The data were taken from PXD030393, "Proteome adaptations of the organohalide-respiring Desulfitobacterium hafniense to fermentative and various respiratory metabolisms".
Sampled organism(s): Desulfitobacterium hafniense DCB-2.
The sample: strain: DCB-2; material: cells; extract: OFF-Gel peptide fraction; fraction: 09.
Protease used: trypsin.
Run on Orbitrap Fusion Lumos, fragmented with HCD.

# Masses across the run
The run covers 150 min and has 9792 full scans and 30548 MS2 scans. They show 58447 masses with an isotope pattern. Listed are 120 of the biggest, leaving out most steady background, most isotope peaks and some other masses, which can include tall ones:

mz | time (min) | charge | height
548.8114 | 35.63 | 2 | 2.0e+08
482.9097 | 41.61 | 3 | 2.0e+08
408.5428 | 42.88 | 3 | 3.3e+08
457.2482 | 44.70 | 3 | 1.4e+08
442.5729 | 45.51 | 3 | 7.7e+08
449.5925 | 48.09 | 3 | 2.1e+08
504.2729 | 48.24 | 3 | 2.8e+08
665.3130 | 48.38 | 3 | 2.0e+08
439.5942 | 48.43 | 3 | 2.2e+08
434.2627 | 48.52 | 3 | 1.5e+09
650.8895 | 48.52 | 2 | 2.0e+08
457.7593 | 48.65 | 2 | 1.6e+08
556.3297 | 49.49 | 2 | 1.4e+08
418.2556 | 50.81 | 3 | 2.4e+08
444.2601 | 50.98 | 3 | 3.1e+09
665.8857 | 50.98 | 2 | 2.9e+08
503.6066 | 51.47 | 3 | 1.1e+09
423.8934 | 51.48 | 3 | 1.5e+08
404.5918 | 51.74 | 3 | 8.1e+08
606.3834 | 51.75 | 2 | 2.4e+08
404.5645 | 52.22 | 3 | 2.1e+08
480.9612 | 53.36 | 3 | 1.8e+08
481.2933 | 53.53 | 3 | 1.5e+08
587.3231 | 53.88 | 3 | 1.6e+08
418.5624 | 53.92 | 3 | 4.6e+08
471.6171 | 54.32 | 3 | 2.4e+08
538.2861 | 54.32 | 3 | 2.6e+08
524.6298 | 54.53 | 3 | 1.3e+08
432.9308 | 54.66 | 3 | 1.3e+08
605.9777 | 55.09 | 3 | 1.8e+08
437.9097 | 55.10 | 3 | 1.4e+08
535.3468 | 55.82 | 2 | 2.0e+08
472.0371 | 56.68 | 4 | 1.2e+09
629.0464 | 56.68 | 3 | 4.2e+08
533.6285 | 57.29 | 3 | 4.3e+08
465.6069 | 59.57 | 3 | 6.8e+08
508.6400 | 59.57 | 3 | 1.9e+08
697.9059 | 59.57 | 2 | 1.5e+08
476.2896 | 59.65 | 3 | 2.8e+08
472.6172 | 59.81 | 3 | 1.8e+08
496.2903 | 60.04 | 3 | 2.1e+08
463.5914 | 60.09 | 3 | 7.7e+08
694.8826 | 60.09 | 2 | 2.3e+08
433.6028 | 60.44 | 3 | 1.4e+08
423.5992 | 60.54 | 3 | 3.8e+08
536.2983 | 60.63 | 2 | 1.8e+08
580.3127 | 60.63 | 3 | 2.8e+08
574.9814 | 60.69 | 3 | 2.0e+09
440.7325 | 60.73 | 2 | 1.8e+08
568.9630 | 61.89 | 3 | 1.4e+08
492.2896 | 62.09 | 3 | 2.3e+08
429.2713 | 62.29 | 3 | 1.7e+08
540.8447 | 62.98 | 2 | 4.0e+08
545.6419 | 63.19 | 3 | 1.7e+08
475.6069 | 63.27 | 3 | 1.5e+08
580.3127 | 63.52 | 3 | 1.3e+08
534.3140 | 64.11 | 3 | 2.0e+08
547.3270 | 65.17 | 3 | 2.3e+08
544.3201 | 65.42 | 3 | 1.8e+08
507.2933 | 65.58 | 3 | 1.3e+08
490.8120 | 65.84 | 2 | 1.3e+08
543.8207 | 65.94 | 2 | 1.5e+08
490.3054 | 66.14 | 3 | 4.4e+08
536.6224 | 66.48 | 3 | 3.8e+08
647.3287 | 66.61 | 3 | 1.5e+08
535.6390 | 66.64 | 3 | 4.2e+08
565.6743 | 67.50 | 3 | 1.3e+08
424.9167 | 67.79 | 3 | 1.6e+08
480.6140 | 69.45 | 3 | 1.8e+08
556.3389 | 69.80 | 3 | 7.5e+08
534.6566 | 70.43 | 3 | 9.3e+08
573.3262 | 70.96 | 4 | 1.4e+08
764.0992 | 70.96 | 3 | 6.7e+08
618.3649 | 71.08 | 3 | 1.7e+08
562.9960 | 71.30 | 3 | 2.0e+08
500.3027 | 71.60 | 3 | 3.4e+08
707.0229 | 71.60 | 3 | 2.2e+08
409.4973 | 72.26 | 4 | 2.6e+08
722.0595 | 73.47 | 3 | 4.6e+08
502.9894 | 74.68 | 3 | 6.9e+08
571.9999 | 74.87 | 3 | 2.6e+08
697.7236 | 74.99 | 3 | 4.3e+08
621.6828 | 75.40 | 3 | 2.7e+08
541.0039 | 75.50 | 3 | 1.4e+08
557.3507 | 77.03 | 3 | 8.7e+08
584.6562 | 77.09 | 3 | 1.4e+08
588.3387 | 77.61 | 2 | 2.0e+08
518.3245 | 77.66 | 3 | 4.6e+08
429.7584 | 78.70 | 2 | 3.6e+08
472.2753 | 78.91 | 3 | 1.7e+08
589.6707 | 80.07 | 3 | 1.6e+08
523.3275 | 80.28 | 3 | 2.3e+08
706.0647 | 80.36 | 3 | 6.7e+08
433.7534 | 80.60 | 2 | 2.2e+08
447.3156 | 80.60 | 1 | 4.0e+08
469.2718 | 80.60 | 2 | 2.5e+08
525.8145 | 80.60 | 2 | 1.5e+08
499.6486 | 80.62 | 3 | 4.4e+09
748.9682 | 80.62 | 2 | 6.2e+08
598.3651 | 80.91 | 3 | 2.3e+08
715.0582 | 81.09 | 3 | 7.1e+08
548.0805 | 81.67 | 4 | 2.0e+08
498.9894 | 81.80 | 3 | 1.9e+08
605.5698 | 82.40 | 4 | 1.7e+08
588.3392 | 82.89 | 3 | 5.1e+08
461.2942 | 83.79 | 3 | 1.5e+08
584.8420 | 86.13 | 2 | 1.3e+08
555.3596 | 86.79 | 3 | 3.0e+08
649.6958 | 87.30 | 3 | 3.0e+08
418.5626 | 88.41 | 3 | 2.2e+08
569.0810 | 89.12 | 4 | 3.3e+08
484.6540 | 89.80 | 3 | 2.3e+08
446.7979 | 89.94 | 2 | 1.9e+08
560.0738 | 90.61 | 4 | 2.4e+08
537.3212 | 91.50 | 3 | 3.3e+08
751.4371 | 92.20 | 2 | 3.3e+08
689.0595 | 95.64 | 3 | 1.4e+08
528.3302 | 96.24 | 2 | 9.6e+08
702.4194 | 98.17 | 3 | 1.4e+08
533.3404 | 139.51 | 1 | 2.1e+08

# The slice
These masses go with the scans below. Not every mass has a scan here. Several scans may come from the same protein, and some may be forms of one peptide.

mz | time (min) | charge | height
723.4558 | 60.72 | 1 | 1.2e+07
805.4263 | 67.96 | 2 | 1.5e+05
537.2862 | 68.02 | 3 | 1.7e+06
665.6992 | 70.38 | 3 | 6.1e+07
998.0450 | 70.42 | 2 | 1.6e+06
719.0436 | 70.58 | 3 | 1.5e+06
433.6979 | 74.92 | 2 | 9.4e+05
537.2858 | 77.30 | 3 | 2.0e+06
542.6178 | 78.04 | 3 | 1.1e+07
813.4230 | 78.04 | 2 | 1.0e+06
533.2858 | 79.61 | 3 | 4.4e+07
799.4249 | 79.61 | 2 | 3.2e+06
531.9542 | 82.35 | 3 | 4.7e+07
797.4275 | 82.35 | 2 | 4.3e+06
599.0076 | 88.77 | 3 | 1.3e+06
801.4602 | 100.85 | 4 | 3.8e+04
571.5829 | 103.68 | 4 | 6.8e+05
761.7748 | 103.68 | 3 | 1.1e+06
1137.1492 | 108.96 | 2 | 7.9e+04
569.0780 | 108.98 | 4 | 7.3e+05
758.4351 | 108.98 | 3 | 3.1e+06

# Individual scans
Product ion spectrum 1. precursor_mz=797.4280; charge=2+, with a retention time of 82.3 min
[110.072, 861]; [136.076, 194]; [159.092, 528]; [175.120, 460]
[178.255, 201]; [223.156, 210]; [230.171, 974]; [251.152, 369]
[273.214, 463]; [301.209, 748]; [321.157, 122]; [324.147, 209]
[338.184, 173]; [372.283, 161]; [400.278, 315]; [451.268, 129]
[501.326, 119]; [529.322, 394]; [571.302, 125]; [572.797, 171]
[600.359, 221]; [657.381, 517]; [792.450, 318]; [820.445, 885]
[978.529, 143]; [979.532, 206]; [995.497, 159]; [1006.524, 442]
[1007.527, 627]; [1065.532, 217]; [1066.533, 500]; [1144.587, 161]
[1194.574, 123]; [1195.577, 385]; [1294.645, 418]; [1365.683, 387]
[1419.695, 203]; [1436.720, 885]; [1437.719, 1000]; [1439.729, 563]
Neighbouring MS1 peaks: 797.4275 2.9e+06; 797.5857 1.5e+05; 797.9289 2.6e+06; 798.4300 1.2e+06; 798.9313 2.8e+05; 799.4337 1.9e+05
What each peak is: {"175.120": "y1 +R", "338.184": "y2 +Y", "451.268": "y3 +L", "1065.532": "y8", "1194.574": "y9 +E", "301.209": "b1 +[+229.1629]-A", "400.278": "b2 +V", "529.322": "b3 +E", "600.359": "b4 +A", "657.381": "b5 +G", "820.445": "b6 +Y", "1006.524": "b7 +W", "321.157": "y2-NH3", "571.302": "y4-NH3", "273.214": "a1", "372.283": "a2", "501.326": "a3", "792.450": "a6", "978.529": "a7", "223.156": "HL-CO internal", "251.152": "HL internal", "324.147": "WH internal", "110.072": "immonium H", "136.076": "immonium Y", "159.092": "immonium W", "230.171": "tag ion"}
Call: [+229.1629]-AVEAGYWHLYR (very high)
From: Pyruvate:ferredoxin oxidoreductase (Dhaf_0054, B8FY18)

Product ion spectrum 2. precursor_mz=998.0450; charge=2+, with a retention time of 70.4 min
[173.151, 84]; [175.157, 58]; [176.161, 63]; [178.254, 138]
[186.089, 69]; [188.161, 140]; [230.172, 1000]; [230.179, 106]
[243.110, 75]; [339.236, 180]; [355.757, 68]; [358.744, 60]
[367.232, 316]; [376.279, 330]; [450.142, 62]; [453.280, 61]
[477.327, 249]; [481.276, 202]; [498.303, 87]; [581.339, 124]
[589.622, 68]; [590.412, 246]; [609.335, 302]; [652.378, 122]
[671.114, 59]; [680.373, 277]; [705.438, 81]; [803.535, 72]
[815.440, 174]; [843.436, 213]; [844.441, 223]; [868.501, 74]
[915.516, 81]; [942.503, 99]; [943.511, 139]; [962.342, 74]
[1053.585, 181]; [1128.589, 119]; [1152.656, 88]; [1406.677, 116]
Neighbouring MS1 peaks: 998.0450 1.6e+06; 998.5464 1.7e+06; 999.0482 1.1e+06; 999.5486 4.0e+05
What each peak is: {"376.279": "y1 +K[+229.1629]", "477.327": "y2 +T", "590.412": "y3 +L", "705.438": "y4 +D", "868.501": "y5 +Y", "1053.585": "y7 +GQ", "1152.656": "y8 +V", "367.232": "b1 +[+229.1629]-H", "481.276": "b2 +N", "609.335": "b3 +Q", "680.373": "b4 +A", "843.436": "b5 +Y", "942.503": "b6 +V", "339.236": "a1", "453.280": "a2", "581.339": "a3", "652.378": "a4", "815.440": "a5", "186.089": "GQ internal", "243.110": "NQ internal", "230.172": "tag ion", "844.441": "b5+i"}
Call: [+229.1629]-HNQAYVGQYDLTK[+229.1629] (very high)
From: Pyruvate:ferredoxin oxidoreductase (Dhaf_0054, B8FY18)

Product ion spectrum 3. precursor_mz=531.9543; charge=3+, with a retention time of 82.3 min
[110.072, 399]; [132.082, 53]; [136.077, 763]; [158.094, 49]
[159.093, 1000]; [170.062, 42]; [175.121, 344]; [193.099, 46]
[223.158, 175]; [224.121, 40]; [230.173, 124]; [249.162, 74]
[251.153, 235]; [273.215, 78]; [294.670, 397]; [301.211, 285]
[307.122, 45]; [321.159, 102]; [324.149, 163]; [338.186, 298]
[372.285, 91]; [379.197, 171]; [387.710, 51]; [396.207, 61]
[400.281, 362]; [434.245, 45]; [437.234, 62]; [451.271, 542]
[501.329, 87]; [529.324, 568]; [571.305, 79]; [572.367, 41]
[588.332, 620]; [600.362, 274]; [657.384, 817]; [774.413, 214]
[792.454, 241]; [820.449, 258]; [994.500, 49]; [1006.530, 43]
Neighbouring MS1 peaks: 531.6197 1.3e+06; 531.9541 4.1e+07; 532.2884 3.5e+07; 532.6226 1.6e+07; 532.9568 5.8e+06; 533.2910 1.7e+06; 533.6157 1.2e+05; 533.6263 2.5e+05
Same neutral mass as scan 1, in a different charge state and at about the same time. The peaks in common include scan 1's b3, b4, b5, b6, b7, y1, y2 and y3.
What each peak is: {"175.121": "y1 +R", "338.186": "y2 +Y", "451.271": "y3 +L", "588.332": "y4 +H", "294.670": "y4²⁺", "774.413": "y5 +W", "387.710": "y5²⁺", "994.500": "y7 +GY", "301.211": "b1 +[+229.1629]-A", "400.281": "b2 +V", "529.324": "b3 +E", "600.362": "b4 +A", "657.384": "b5 +G", "820.449": "b6 +Y", "1006.530": "b7 +W", "158.094": "y1-NH3", "321.159": "y2-NH3", "434.245": "y3-NH3", "571.305": "y4-NH3", "379.197": "y5-NH3²⁺", "273.215": "a1", "372.285": "a2", "501.329": "a3", "572.367": "a4", "792.454": "a6", "223.158": "HL-CO internal", "251.153": "HL internal", "324.149": "WH internal", "437.234": "WHL internal", "110.072": "immonium H", "136.077": "immonium Y", "159.093": "immonium W", "230.173": "tag ion"}
Call: [+229.1629]-AVEAGYWHLYR (very high)
From: Pyruvate:ferredoxin oxidoreductase (Dhaf_0054, B8FY18)

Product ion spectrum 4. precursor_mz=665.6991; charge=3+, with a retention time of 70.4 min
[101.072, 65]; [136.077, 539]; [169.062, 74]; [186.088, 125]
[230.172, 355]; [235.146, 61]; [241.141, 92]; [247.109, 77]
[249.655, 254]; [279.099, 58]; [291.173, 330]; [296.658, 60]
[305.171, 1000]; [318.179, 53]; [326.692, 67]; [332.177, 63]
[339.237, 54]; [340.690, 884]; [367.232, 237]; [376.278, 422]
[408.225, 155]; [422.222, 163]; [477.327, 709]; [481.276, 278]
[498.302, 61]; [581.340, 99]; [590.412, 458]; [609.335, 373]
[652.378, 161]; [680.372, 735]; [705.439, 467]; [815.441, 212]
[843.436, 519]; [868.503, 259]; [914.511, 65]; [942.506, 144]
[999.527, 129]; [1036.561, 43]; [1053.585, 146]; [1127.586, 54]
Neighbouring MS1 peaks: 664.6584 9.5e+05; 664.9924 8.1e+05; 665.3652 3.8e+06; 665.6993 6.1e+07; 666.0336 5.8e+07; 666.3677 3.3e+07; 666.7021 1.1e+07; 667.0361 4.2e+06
Same neutral mass as scan 2, in a different charge state and at about the same time. Shared peaks include scan 2's b5, b6, y1, y2, y3, y4, y5 and y7.
What each peak is: {"376.278": "y1 +K[+229.1629]", "477.327": "y2 +T", "590.412": "y3 +L", "705.439": "y4 +D", "868.503": "y5 +Y", "1053.585": "y7 +GQ", "367.232": "b1 +[+229.1629]-H", "481.276": "b2 +N", "241.141": "b2²⁺", "609.335": "b3 +Q", "305.171": "b3²⁺", "680.372": "b4 +A", "340.690": "b4²⁺", "843.436": "b5 +Y", "422.222": "b5²⁺", "942.506": "b6 +V", "999.527": "b7 +G", "1127.586": "b8 +Q", "1036.561": "y7-NH3", "296.658": "b3-NH3²⁺", "332.177": "b4-NH3²⁺", "339.237": "a1", "581.340": "a3", "652.378": "a4", "815.441": "a5", "914.511": "a6", "186.088": "GQ internal", "279.099": "YD internal", "101.072": "immonium Q", "136.077": "immonium Y", "230.172": "tag ion"}
Call: [+229.1629]-HNQAYVGQYDLTK[+229.1629] (very high)
From: Pyruvate:ferredoxin oxidoreductase (Dhaf_0054, B8FY18)

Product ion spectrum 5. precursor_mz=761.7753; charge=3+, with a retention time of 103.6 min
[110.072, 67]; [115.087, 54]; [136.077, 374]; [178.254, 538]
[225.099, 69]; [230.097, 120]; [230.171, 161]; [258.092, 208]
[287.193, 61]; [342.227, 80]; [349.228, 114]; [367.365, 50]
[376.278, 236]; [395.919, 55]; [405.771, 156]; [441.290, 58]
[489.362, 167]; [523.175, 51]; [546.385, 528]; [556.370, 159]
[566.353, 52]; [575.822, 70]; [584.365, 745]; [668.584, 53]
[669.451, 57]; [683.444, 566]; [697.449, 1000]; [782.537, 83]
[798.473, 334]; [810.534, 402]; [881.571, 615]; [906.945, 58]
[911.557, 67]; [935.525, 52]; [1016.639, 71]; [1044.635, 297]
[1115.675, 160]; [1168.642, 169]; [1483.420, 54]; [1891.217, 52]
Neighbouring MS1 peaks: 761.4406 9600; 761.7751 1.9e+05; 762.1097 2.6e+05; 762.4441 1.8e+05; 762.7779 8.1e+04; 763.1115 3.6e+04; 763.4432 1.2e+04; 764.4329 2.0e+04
What each peak is: {"376.278": "y1 +K[+229.1629]", "489.362": "y2 +L", "546.385": "y3 +G", "683.444": "y4 +H", "342.227": "y4²⁺", "798.473": "y5 +N[+0.9840]", "911.557": "y6 +I", "1168.642": "y8 +PC[+57.0215]", "287.193": "b1 +[+229.1629]-G", "584.365": "b4 +PSI", "697.449": "b5 +I", "810.534": "b6 +I", "881.571": "b7 +A", "1044.635": "b8 +Y", "1115.675": "b9 +A", "566.353": "b4-H2O", "556.370": "a4", "669.451": "a5", "782.537": "a6", "1016.639": "a8", "230.097": "PC[+57.0215]-CO internal", "258.092": "PC[+57.0215] internal", "110.072": "immonium H", "136.077": "immonium Y", "230.171": "tag ion"}
Call: [+229.1629]-GPSIIIAYAPC[+57.0215]IN[+0.9840]HGLK[+229.1629] (very high)
From: Pyruvate:ferredoxin oxidoreductase (Dhaf_0054, B8FY18)

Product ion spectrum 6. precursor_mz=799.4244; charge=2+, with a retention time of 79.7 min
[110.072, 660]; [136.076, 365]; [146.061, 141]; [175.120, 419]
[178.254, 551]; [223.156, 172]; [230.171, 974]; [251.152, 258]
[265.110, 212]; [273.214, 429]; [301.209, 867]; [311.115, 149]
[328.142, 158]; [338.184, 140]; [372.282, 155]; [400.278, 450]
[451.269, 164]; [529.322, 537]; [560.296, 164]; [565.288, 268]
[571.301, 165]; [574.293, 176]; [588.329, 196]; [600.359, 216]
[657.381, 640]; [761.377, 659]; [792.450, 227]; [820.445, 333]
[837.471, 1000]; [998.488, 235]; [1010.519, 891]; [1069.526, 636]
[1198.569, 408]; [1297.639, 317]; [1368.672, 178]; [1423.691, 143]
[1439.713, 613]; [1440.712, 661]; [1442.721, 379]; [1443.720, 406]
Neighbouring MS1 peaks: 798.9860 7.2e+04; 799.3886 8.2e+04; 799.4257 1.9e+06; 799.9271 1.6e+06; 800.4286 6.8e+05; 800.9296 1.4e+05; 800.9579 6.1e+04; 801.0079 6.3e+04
Against scan 1, this peptide measures about 3.99 Da heavier. Recurring here: that scan's b2, b3, b4, b5, b6, y1, y2 and y3. Moved by the same mass: that scan's b7 to 1010.519, y8 to 1069.526, y9 to 1198.569.
What each peak is: {"175.120": "y1 +R", "338.184": "y2 +Y", "451.269": "y3 +L", "588.329": "y4 +H", "998.488": "y7 +GYW[+3.9949]", "1069.526": "y8 +A", "1198.569": "y9 +E", "1297.639": "y10 +V", "301.209": "b1 +[+229.1629]-A", "400.278": "b2 +V", "529.322": "b3 +E", "600.359": "b4 +A", "657.381": "b5 +G", "820.445": "b6 +Y", "1010.519": "b7 +W[+3.9949]", "574.293": "b8²⁺ +H", "571.301": "y4-NH3", "761.377": "y5-NH3", "565.288": "b8-H2O²⁺", "273.214": "a1", "372.282": "a2", "792.450": "a6", "223.156": "HL-CO internal", "251.152": "HL internal", "328.142": "W[+3.9949]H internal", "110.072": "immonium H", "136.076": "immonium Y", "230.171": "tag ion"}
Call: [+229.1629]-AVEAGYW[+3.9949]HLYR (high)
From: Pyruvate:ferredoxin oxidoreductase (Dhaf_0054, B8FY18)

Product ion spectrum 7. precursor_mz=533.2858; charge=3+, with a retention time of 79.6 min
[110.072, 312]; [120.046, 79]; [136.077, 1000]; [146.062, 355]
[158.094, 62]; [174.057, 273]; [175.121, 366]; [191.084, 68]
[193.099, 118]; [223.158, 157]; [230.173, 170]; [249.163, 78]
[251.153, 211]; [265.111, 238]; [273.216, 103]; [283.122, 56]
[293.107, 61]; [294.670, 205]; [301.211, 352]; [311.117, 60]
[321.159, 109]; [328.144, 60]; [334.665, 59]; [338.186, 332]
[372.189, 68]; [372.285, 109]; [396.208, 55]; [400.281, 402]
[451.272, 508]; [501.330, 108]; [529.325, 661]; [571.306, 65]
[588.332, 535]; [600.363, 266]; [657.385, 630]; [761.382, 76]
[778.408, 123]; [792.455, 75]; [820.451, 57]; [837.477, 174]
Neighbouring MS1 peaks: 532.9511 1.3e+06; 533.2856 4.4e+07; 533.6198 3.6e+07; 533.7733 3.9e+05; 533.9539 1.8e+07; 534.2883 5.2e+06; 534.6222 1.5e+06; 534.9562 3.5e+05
The same neutral mass as scan 6, in a different charge state and at about the same time. Shared peaks include that scan's b3, b4, b5, b6, y1, y2, y3 and y4.
What each peak is: {"175.121": "y1 +R", "338.186": "y2 +Y", "451.272": "y3 +L", "588.332": "y4 +H", "294.670": "y4²⁺", "778.408": "y5 +W[+3.9949]", "301.211": "b1 +[+229.1629]-A", "400.281": "b2 +V", "529.325": "b3 +E", "600.363": "b4 +A", "657.385": "b5 +G", "820.451": "b6 +Y", "158.094": "y1-NH3", "321.159": "y2-NH3", "571.306": "y4-NH3", "761.382": "y5-NH3", "273.216": "a1", "372.285": "a2", "501.330": "a3", "792.455": "a6", "223.158": "HL-CO internal", "251.153": "HL internal", "328.144": "W[+3.9949]H internal", "110.072": "immonium H", "136.077": "immonium Y", "230.173": "tag ion"}
Call: [+229.1629]-AVEAGYW[+3.9949]HLYR (high)
From: Pyruvate:ferredoxin oxidoreductase (Dhaf_0054, B8FY18)

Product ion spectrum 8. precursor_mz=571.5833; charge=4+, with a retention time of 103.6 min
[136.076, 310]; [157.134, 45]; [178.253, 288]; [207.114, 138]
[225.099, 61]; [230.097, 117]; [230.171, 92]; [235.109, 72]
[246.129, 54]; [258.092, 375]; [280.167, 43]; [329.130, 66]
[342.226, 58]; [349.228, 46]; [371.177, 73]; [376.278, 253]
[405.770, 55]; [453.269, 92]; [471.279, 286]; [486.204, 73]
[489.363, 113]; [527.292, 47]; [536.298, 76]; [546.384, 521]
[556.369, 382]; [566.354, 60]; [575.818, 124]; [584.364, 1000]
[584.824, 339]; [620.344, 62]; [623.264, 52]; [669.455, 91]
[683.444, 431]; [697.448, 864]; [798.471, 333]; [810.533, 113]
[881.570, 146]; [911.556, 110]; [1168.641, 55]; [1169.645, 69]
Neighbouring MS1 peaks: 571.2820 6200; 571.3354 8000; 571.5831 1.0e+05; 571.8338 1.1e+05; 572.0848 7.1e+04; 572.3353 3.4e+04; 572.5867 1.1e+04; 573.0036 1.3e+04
Same neutral mass as scan 5, in a different charge state and at about the same time. The peaks in common include that scan's y1, y2, y3, y4, y4²⁺, y5, y6 and y8.
What each peak is: {"376.278": "y1 +K[+229.1629]", "489.363": "y2 +L", "546.384": "y3 +G", "683.444": "y4 +H", "342.226": "y4²⁺", "798.471": "y5 +N[+0.9840]", "911.556": "y6 +I", "536.298": "y7²⁺ +C[+57.0215]", "1168.641": "y8 +P", "584.824": "y8²⁺", "620.344": "y9²⁺ +A", "471.279": "b3 +[+229.1629]-GPS", "584.364": "b4 +I", "697.448": "b5 +I", "810.533": "b6 +I", "881.570": "b7 +A", "453.269": "b3-H2O", "566.354": "b4-H2O", "556.369": "a4", "669.455": "a5", "207.114": "AY-CO internal", "230.097": "PC[+57.0215]-CO internal", "235.109": "AY internal", "258.092": "PC[+57.0215] internal", "329.130": "APC[+57.0215] internal", "371.177": "PC[+57.0215]I internal", "486.204": "PC[+57.0215]IN[+0.9840] internal", "623.264": "PC[+57.0215]IN[+0.9840]H internal", "136.076": "immonium Y", "230.171": "tag ion", "1169.645": "y8+i"}
Call: [+229.1629]-GPSIIIAYAPC[+57.0215]IN[+0.9840]HGLK[+229.1629] (very high)
From: Pyruvate:ferredoxin oxidoreductase (Dhaf_0054, B8FY18)

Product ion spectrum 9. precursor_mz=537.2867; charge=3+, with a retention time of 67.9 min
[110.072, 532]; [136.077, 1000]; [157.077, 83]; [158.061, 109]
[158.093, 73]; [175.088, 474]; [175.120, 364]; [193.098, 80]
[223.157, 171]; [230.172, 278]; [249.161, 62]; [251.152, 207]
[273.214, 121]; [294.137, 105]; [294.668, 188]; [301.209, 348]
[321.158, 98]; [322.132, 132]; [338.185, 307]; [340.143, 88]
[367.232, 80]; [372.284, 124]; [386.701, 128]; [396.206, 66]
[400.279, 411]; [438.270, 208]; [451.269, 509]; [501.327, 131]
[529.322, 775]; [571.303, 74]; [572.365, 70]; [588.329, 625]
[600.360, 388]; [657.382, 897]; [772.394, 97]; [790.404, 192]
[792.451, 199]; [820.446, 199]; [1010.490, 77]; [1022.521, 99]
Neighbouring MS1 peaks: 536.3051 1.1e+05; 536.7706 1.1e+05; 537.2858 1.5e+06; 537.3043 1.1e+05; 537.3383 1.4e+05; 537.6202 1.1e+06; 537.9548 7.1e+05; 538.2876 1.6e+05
Compared with scan 1, this peptide measures about 16.00 Da heavier. Recurring here: scan 1's b2, b3, b4, b5, b6, y1, y2 and y3. Shifted by that mass: that scan's b7 to 1022.521.
What each peak is: {"175.120": "y1 +R", "338.185": "y2 +Y", "451.269": "y3 +L", "588.329": "y4 +H", "294.668": "y4²⁺", "790.404": "y5 +W[+15.9949]", "1010.490": "y7 +GY", "301.209": "b1 +[+229.1629]-A", "400.279": "b2 +V", "529.322": "b3 +E", "600.360": "b4 +A", "657.382": "b5 +G", "820.446": "b6 +Y", "1022.521": "b7 +W[+15.9949]", "158.093": "y1-NH3", "321.158": "y2-NH3", "571.303": "y4-NH3", "273.214": "a1", "372.284": "a2", "501.327": "a3", "572.365": "a4", "792.451": "a6", "223.157": "HL-CO internal", "251.152": "HL internal", "340.143": "W[+15.9949]H internal", "110.072": "immonium H", "136.077": "immonium Y", "230.172": "tag ion"}
Call: [+229.1629]-AVEAGYW[+15.9949]HLYR (high)
From: Pyruvate:ferredoxin oxidoreductase (Dhaf_0054, B8FY18)

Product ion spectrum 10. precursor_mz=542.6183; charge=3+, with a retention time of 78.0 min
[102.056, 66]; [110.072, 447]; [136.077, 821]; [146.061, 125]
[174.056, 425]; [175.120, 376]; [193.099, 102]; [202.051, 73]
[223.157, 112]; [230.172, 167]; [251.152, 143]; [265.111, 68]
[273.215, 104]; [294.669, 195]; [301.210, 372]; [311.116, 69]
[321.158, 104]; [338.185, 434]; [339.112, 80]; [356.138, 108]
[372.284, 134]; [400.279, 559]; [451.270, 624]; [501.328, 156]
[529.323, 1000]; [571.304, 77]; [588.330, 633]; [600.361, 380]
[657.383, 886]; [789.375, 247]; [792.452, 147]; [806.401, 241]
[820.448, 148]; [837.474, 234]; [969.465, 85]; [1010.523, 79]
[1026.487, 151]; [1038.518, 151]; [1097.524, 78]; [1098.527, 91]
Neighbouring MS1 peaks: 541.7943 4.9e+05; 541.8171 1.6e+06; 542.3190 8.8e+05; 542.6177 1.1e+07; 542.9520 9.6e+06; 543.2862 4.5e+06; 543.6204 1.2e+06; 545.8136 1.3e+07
Compared with scan 1, this peptide measures about 31.99 Da heavier. Recurring here: scan 1's b2, b3, b4, b5, b6, y1, y2 and y3. Moved by the same mass: that scan's b7 to 1038.518, y8 to 1097.524.
What each peak is: {"175.120": "y1 +R", "338.185": "y2 +Y", "451.270": "y3 +L", "588.330": "y4 +H", "294.669": "y4²⁺", "806.401": "y5 +W[+31.9898]", "969.465": "y6 +Y", "1026.487": "y7 +G", "1097.524": "y8 +A", "301.210": "b1 +[+229.1629]-A", "400.279": "b2 +V", "529.323": "b3 +E", "600.361": "b4 +A", "657.383": "b5 +G", "820.448": "b6 +Y", "1038.518": "b7 +W[+31.9898]", "321.158": "y2-NH3", "571.304": "y4-NH3", "789.375": "y5-NH3", "273.215": "a1", "372.284": "a2", "501.328": "a3", "792.452": "a6", "1010.523": "a7", "223.157": "HL-CO internal", "251.152": "HL internal", "356.138": "W[+31.9898]H internal", "102.056": "immonium E", "110.072": "immonium H", "136.077": "immonium Y", "230.172": "tag ion", "1098.527": "y8+i"}
Call: [+229.1629]-AVEAGYW[+31.9898]HLYR (high)
From: Pyruvate:ferredoxin oxidoreductase (Dhaf_0054, B8FY18)

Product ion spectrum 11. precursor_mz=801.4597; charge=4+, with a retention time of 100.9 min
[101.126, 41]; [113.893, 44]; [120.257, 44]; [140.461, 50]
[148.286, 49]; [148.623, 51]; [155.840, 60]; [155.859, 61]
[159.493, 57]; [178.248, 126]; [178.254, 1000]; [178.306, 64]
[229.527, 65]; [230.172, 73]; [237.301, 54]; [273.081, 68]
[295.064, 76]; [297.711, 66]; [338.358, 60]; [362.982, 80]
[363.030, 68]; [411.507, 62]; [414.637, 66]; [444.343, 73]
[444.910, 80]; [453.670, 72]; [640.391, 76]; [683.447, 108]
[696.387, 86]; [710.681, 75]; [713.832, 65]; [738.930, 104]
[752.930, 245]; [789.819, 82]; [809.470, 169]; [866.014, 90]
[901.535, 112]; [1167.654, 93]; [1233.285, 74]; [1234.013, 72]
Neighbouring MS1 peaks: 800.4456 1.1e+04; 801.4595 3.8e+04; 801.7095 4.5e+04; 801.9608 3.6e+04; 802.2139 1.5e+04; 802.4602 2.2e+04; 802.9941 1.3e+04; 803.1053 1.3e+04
What each peak is: {"683.447": "y4", "1167.654": "y8", "696.387": "b9²⁺", "752.930": "b10²⁺ +I", "809.470": "b11²⁺ +I", "866.014": "b12²⁺ +I", "901.535": "b13²⁺ +A", "230.172": "tag ion"}
Call: [+229.1629]-EAEAYK[+229.1629]GPSIIIAYAPC[+57.0215]INHGLK[+229.1629] (high)
From: Pyruvate:ferredoxin oxidoreductase (Dhaf_0054, B8FY18)

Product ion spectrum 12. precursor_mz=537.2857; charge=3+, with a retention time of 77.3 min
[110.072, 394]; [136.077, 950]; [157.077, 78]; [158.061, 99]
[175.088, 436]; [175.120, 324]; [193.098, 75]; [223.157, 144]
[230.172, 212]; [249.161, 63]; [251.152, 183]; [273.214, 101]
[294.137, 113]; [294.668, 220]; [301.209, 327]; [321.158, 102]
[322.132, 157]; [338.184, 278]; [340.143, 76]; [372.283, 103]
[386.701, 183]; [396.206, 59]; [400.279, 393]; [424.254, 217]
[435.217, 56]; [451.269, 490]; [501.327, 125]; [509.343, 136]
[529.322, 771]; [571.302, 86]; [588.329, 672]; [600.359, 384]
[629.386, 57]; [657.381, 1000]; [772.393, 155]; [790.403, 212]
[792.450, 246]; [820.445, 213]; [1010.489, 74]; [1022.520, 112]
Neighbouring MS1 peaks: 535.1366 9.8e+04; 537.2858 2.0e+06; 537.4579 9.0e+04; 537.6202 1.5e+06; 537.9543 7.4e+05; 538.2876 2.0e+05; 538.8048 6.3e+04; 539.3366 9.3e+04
The same precursor as scan 9, but 9 min later. The peaks in common include that scan's b7, y1, y2, y3, y4, y4²⁺, y5 and y7.
What each peak is: {"175.120": "y1 +R", "338.184": "y2 +Y", "451.269": "y3 +L", "588.329": "y4 +H", "294.668": "y4²⁺", "790.403": "y5 +W[+15.9949]", "1010.489": "y7 +GY", "301.209": "b1 +[+229.1629]-A", "400.279": "b2 +V", "529.322": "b3 +E", "600.359": "b4 +A", "657.381": "b5 +G", "820.445": "b6 +Y", "1022.520": "b7 +W[+15.9949]", "321.158": "y2-NH3", "571.302": "y4-NH3", "273.214": "a1", "372.283": "a2", "501.327": "a3", "629.386": "a5", "792.450": "a6", "223.157": "HL-CO internal", "251.152": "HL internal", "340.143": "W[+15.9949]H internal", "110.072": "immonium H", "136.077": "immonium Y", "230.172": "tag ion"}
Call: [+229.1629]-AVEAGYW[+15.9949]HLYR (high)
From: Pyruvate:ferredoxin oxidoreductase (Dhaf_0054, B8FY18)

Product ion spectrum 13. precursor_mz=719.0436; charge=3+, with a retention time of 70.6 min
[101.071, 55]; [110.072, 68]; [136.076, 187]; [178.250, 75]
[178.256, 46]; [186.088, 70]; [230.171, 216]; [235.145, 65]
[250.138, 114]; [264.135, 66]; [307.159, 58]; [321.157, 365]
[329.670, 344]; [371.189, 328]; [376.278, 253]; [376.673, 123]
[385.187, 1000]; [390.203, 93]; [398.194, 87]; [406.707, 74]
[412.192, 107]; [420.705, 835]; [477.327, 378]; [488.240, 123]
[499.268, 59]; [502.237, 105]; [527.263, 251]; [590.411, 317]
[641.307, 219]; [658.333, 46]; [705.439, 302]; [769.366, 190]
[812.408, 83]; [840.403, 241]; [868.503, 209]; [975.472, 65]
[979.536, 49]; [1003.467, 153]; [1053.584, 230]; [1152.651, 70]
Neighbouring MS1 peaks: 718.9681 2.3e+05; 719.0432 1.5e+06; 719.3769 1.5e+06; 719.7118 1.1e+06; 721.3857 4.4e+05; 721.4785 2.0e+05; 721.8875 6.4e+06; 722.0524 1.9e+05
Compared with scan 4, the neutral mass is about 160.03 Da heavier. Shared peaks include scan 4's y1, y2, y3, y4, y5 and y7. Moved by the same mass, divided by the ion's charge: scan 4's b1 to 527.263 (b2 here), b2 to 641.307 (b3 here), b2²⁺ to 321.157 (b3²⁺ here), b3 to 769.366 (b4 here), b3²⁺ to 385.187 (b4²⁺ here).
What each peak is: {"376.278": "y1 +K[+229.1629]", "477.327": "y2 +T", "590.411": "y3 +L", "705.439": "y4 +D", "868.503": "y5 +Y", "1053.584": "y7 +GQ", "1152.651": "y8 +V", "390.203": "b1 +[+229.1629]-C[+57.0215]", "527.263": "b2 +H", "264.135": "b2²⁺", "641.307": "b3 +N", "321.157": "b3²⁺", "769.366": "b4 +Q", "385.187": "b4²⁺", "840.403": "b5 +A", "420.705": "b5²⁺", "1003.467": "b6 +Y", "502.237": "b6²⁺", "979.536": "y6-NH3", "376.673": "b4-NH3²⁺", "412.192": "b5-NH3²⁺", "499.268": "a2", "812.408": "a5", "975.472": "a6", "186.088": "GQ internal", "101.071": "immonium Q", "110.072": "immonium H", "136.076": "immonium Y", "230.171": "tag ion"}
Call: [+229.1629]-C[+57.0215]HNQAYVGQYDLTK[+229.1629] (very high)
From: Pyruvate:ferredoxin oxidoreductase (Dhaf_0054, B8FY18)

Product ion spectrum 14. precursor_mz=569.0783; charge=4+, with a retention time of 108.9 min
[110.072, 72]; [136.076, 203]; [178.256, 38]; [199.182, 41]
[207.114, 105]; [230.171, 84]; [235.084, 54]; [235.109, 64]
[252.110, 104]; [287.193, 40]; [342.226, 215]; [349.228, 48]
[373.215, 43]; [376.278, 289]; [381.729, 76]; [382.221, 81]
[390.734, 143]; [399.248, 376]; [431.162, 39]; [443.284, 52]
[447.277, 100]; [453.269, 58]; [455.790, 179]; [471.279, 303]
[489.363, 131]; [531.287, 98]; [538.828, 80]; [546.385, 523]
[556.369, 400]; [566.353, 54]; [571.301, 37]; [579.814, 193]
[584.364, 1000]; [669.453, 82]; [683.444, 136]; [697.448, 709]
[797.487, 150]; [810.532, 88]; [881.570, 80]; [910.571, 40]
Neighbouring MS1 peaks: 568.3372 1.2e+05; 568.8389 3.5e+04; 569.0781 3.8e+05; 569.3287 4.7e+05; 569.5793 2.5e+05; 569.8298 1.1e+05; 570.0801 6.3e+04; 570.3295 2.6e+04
Relative to scan 5, the neutral mass is about 10.02 Da lighter. The peaks in common include that scan's b5, b6, b7, y1, y2, y3, y4 and y4²⁺.
What each peak is: {"376.278": "y1 +K[+229.1629]", "489.363": "y2 +L", "546.385": "y3 +G", "683.444": "y4 +H", "342.226": "y4²⁺", "797.487": "y5 +N", "399.248": "y5²⁺", "910.571": "y6 +I", "455.790": "y6²⁺", "531.287": "y7²⁺ +C[+47.9847]", "579.814": "y8²⁺ +P", "287.193": "b1 +[+229.1629]-G", "471.279": "b3 +PS", "584.364": "b4 +I", "697.448": "b5 +I", "810.532": "b6 +I", "881.570": "b7 +A", "390.734": "y5-NH3²⁺", "447.277": "y6-NH3²⁺", "571.301": "y8-NH3²⁺", "453.269": "b3-H2O", "566.353": "b4-H2O", "443.284": "a3", "556.369": "a4", "669.453": "a5", "207.114": "AY-CO internal", "235.109": "AY internal", "252.110": "NH internal", "110.072": "immonium H", "136.076": "immonium Y", "230.171": "tag ion"}
Call: [+229.1629]-GPSIIIAYAPC[+47.9847]INHGLK[+229.1629] (high)
From: Pyruvate:ferredoxin oxidoreductase (Dhaf_0054, B8FY18)

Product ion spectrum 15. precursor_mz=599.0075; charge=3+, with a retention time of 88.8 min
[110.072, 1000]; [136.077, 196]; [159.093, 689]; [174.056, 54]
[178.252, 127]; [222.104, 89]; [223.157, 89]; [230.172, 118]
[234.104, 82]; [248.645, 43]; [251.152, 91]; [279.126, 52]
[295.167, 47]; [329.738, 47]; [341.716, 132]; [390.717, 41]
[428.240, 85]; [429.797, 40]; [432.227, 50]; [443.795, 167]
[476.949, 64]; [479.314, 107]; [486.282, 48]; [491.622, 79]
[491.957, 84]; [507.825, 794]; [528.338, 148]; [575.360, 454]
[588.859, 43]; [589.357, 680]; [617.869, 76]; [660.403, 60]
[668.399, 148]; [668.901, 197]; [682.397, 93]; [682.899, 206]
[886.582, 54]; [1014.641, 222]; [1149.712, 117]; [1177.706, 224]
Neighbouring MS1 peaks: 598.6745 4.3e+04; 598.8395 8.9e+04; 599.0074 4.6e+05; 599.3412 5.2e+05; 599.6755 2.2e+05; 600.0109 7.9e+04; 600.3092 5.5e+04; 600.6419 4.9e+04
What each peak is: {"295.167": "y2 +LY", "432.227": "y3 +H", "329.738": "b2²⁺ +[+229.1629]-K[+229.1629]A", "886.582": "b4 +VE", "443.795": "b4²⁺", "479.314": "b5²⁺ +A", "1014.641": "b6 +G", "507.825": "b6²⁺", "1177.706": "b7 +Y", "589.357": "b7²⁺", "682.397": "b8²⁺ +W", "1149.712": "a7", "223.157": "HL-CO internal", "251.152": "HL internal", "110.072": "immonium H", "136.077": "immonium Y", "159.093": "immonium W", "230.172": "tag ion"}
Call: [+229.1629]-K[+229.1629]AVEAGYWHLY (very high)
From: Pyruvate:ferredoxin oxidoreductase (Dhaf_0054, B8FY18)

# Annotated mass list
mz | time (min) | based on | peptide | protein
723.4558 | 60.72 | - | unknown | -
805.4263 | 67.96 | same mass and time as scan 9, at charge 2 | [+229.1629]-AVEAGYW[+15.9949]HLYR | Pyruvate:ferredoxin oxidoreductase (B8FY18)
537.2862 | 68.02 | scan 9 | [+229.1629]-AVEAGYW[+15.9949]HLYR | Pyruvate:ferredoxin oxidoreductase (B8FY18)
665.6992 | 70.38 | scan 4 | [+229.1629]-HNQAYVGQYDLTK[+229.1629] | Pyruvate:ferredoxin oxidoreductase (B8FY18)
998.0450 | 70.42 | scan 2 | [+229.1629]-HNQAYVGQYDLTK[+229.1629] | Pyruvate:ferredoxin oxidoreductase (B8FY18)
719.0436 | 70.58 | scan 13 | [+229.1629]-C[+57.0215]HNQAYVGQYDLTK[+229.1629] | Pyruvate:ferredoxin oxidoreductase (B8FY18)
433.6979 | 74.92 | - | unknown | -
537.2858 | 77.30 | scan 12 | [+229.1629]-AVEAGYW[+15.9949]HLYR | Pyruvate:ferredoxin oxidoreductase (B8FY18)
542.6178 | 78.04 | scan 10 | [+229.1629]-AVEAGYW[+31.9898]HLYR | Pyruvate:ferredoxin oxidoreductase (B8FY18)
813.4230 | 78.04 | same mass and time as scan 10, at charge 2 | [+229.1629]-AVEAGYW[+31.9898]HLYR | Pyruvate:ferredoxin oxidoreductase (B8FY18)
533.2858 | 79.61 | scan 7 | [+229.1629]-AVEAGYW[+3.9949]HLYR | Pyruvate:ferredoxin oxidoreductase (B8FY18)
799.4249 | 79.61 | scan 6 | [+229.1629]-AVEAGYW[+3.9949]HLYR | Pyruvate:ferredoxin oxidoreductase (B8FY18)
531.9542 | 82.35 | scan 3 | [+229.1629]-AVEAGYWHLYR | Pyruvate:ferredoxin oxidoreductase (B8FY18)
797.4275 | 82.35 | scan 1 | [+229.1629]-AVEAGYWHLYR | Pyruvate:ferredoxin oxidoreductase (B8FY18)
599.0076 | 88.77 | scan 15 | [+229.1629]-K[+229.1629]AVEAGYWHLY | Pyruvate:ferredoxin oxidoreductase (B8FY18)
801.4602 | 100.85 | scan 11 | [+229.1629]-EAEAYK[+229.1629]GPSIIIAYAPC[+57.0215]INHGLK[+229.1629] | Pyruvate:ferredoxin oxidoreductase (B8FY18)
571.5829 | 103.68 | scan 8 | [+229.1629]-GPSIIIAYAPC[+57.0215]IN[+0.9840]HGLK[+229.1629] | Pyruvate:ferredoxin oxidoreductase (B8FY18)
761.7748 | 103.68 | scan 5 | [+229.1629]-GPSIIIAYAPC[+57.0215]IN[+0.9840]HGLK[+229.1629] | Pyruvate:ferredoxin oxidoreductase (B8FY18)
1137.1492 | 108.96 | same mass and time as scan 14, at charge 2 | [+229.1629]-GPSIIIAYAPC[+47.9847]INHGLK[+229.1629] | Pyruvate:ferredoxin oxidoreductase (B8FY18)
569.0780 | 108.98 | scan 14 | [+229.1629]-GPSIIIAYAPC[+47.9847]INHGLK[+229.1629] | Pyruvate:ferredoxin oxidoreductase (B8FY18)
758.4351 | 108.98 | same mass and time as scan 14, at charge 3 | [+229.1629]-GPSIIIAYAPC[+47.9847]INHGLK[+229.1629] | Pyruvate:ferredoxin oxidoreductase (B8FY18)

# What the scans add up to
- Scans 1, 2, 3, 4, 5, 6, 7, 8, 9, 10, 11, 12, 13, 14 and 15: 6 peptides of Pyruvate:ferredoxin oxidoreductase (Dhaf_0054, B8FY18). These scans cover residues 487-500, 1059-1081 and 1093-1104 of its 1176 residues.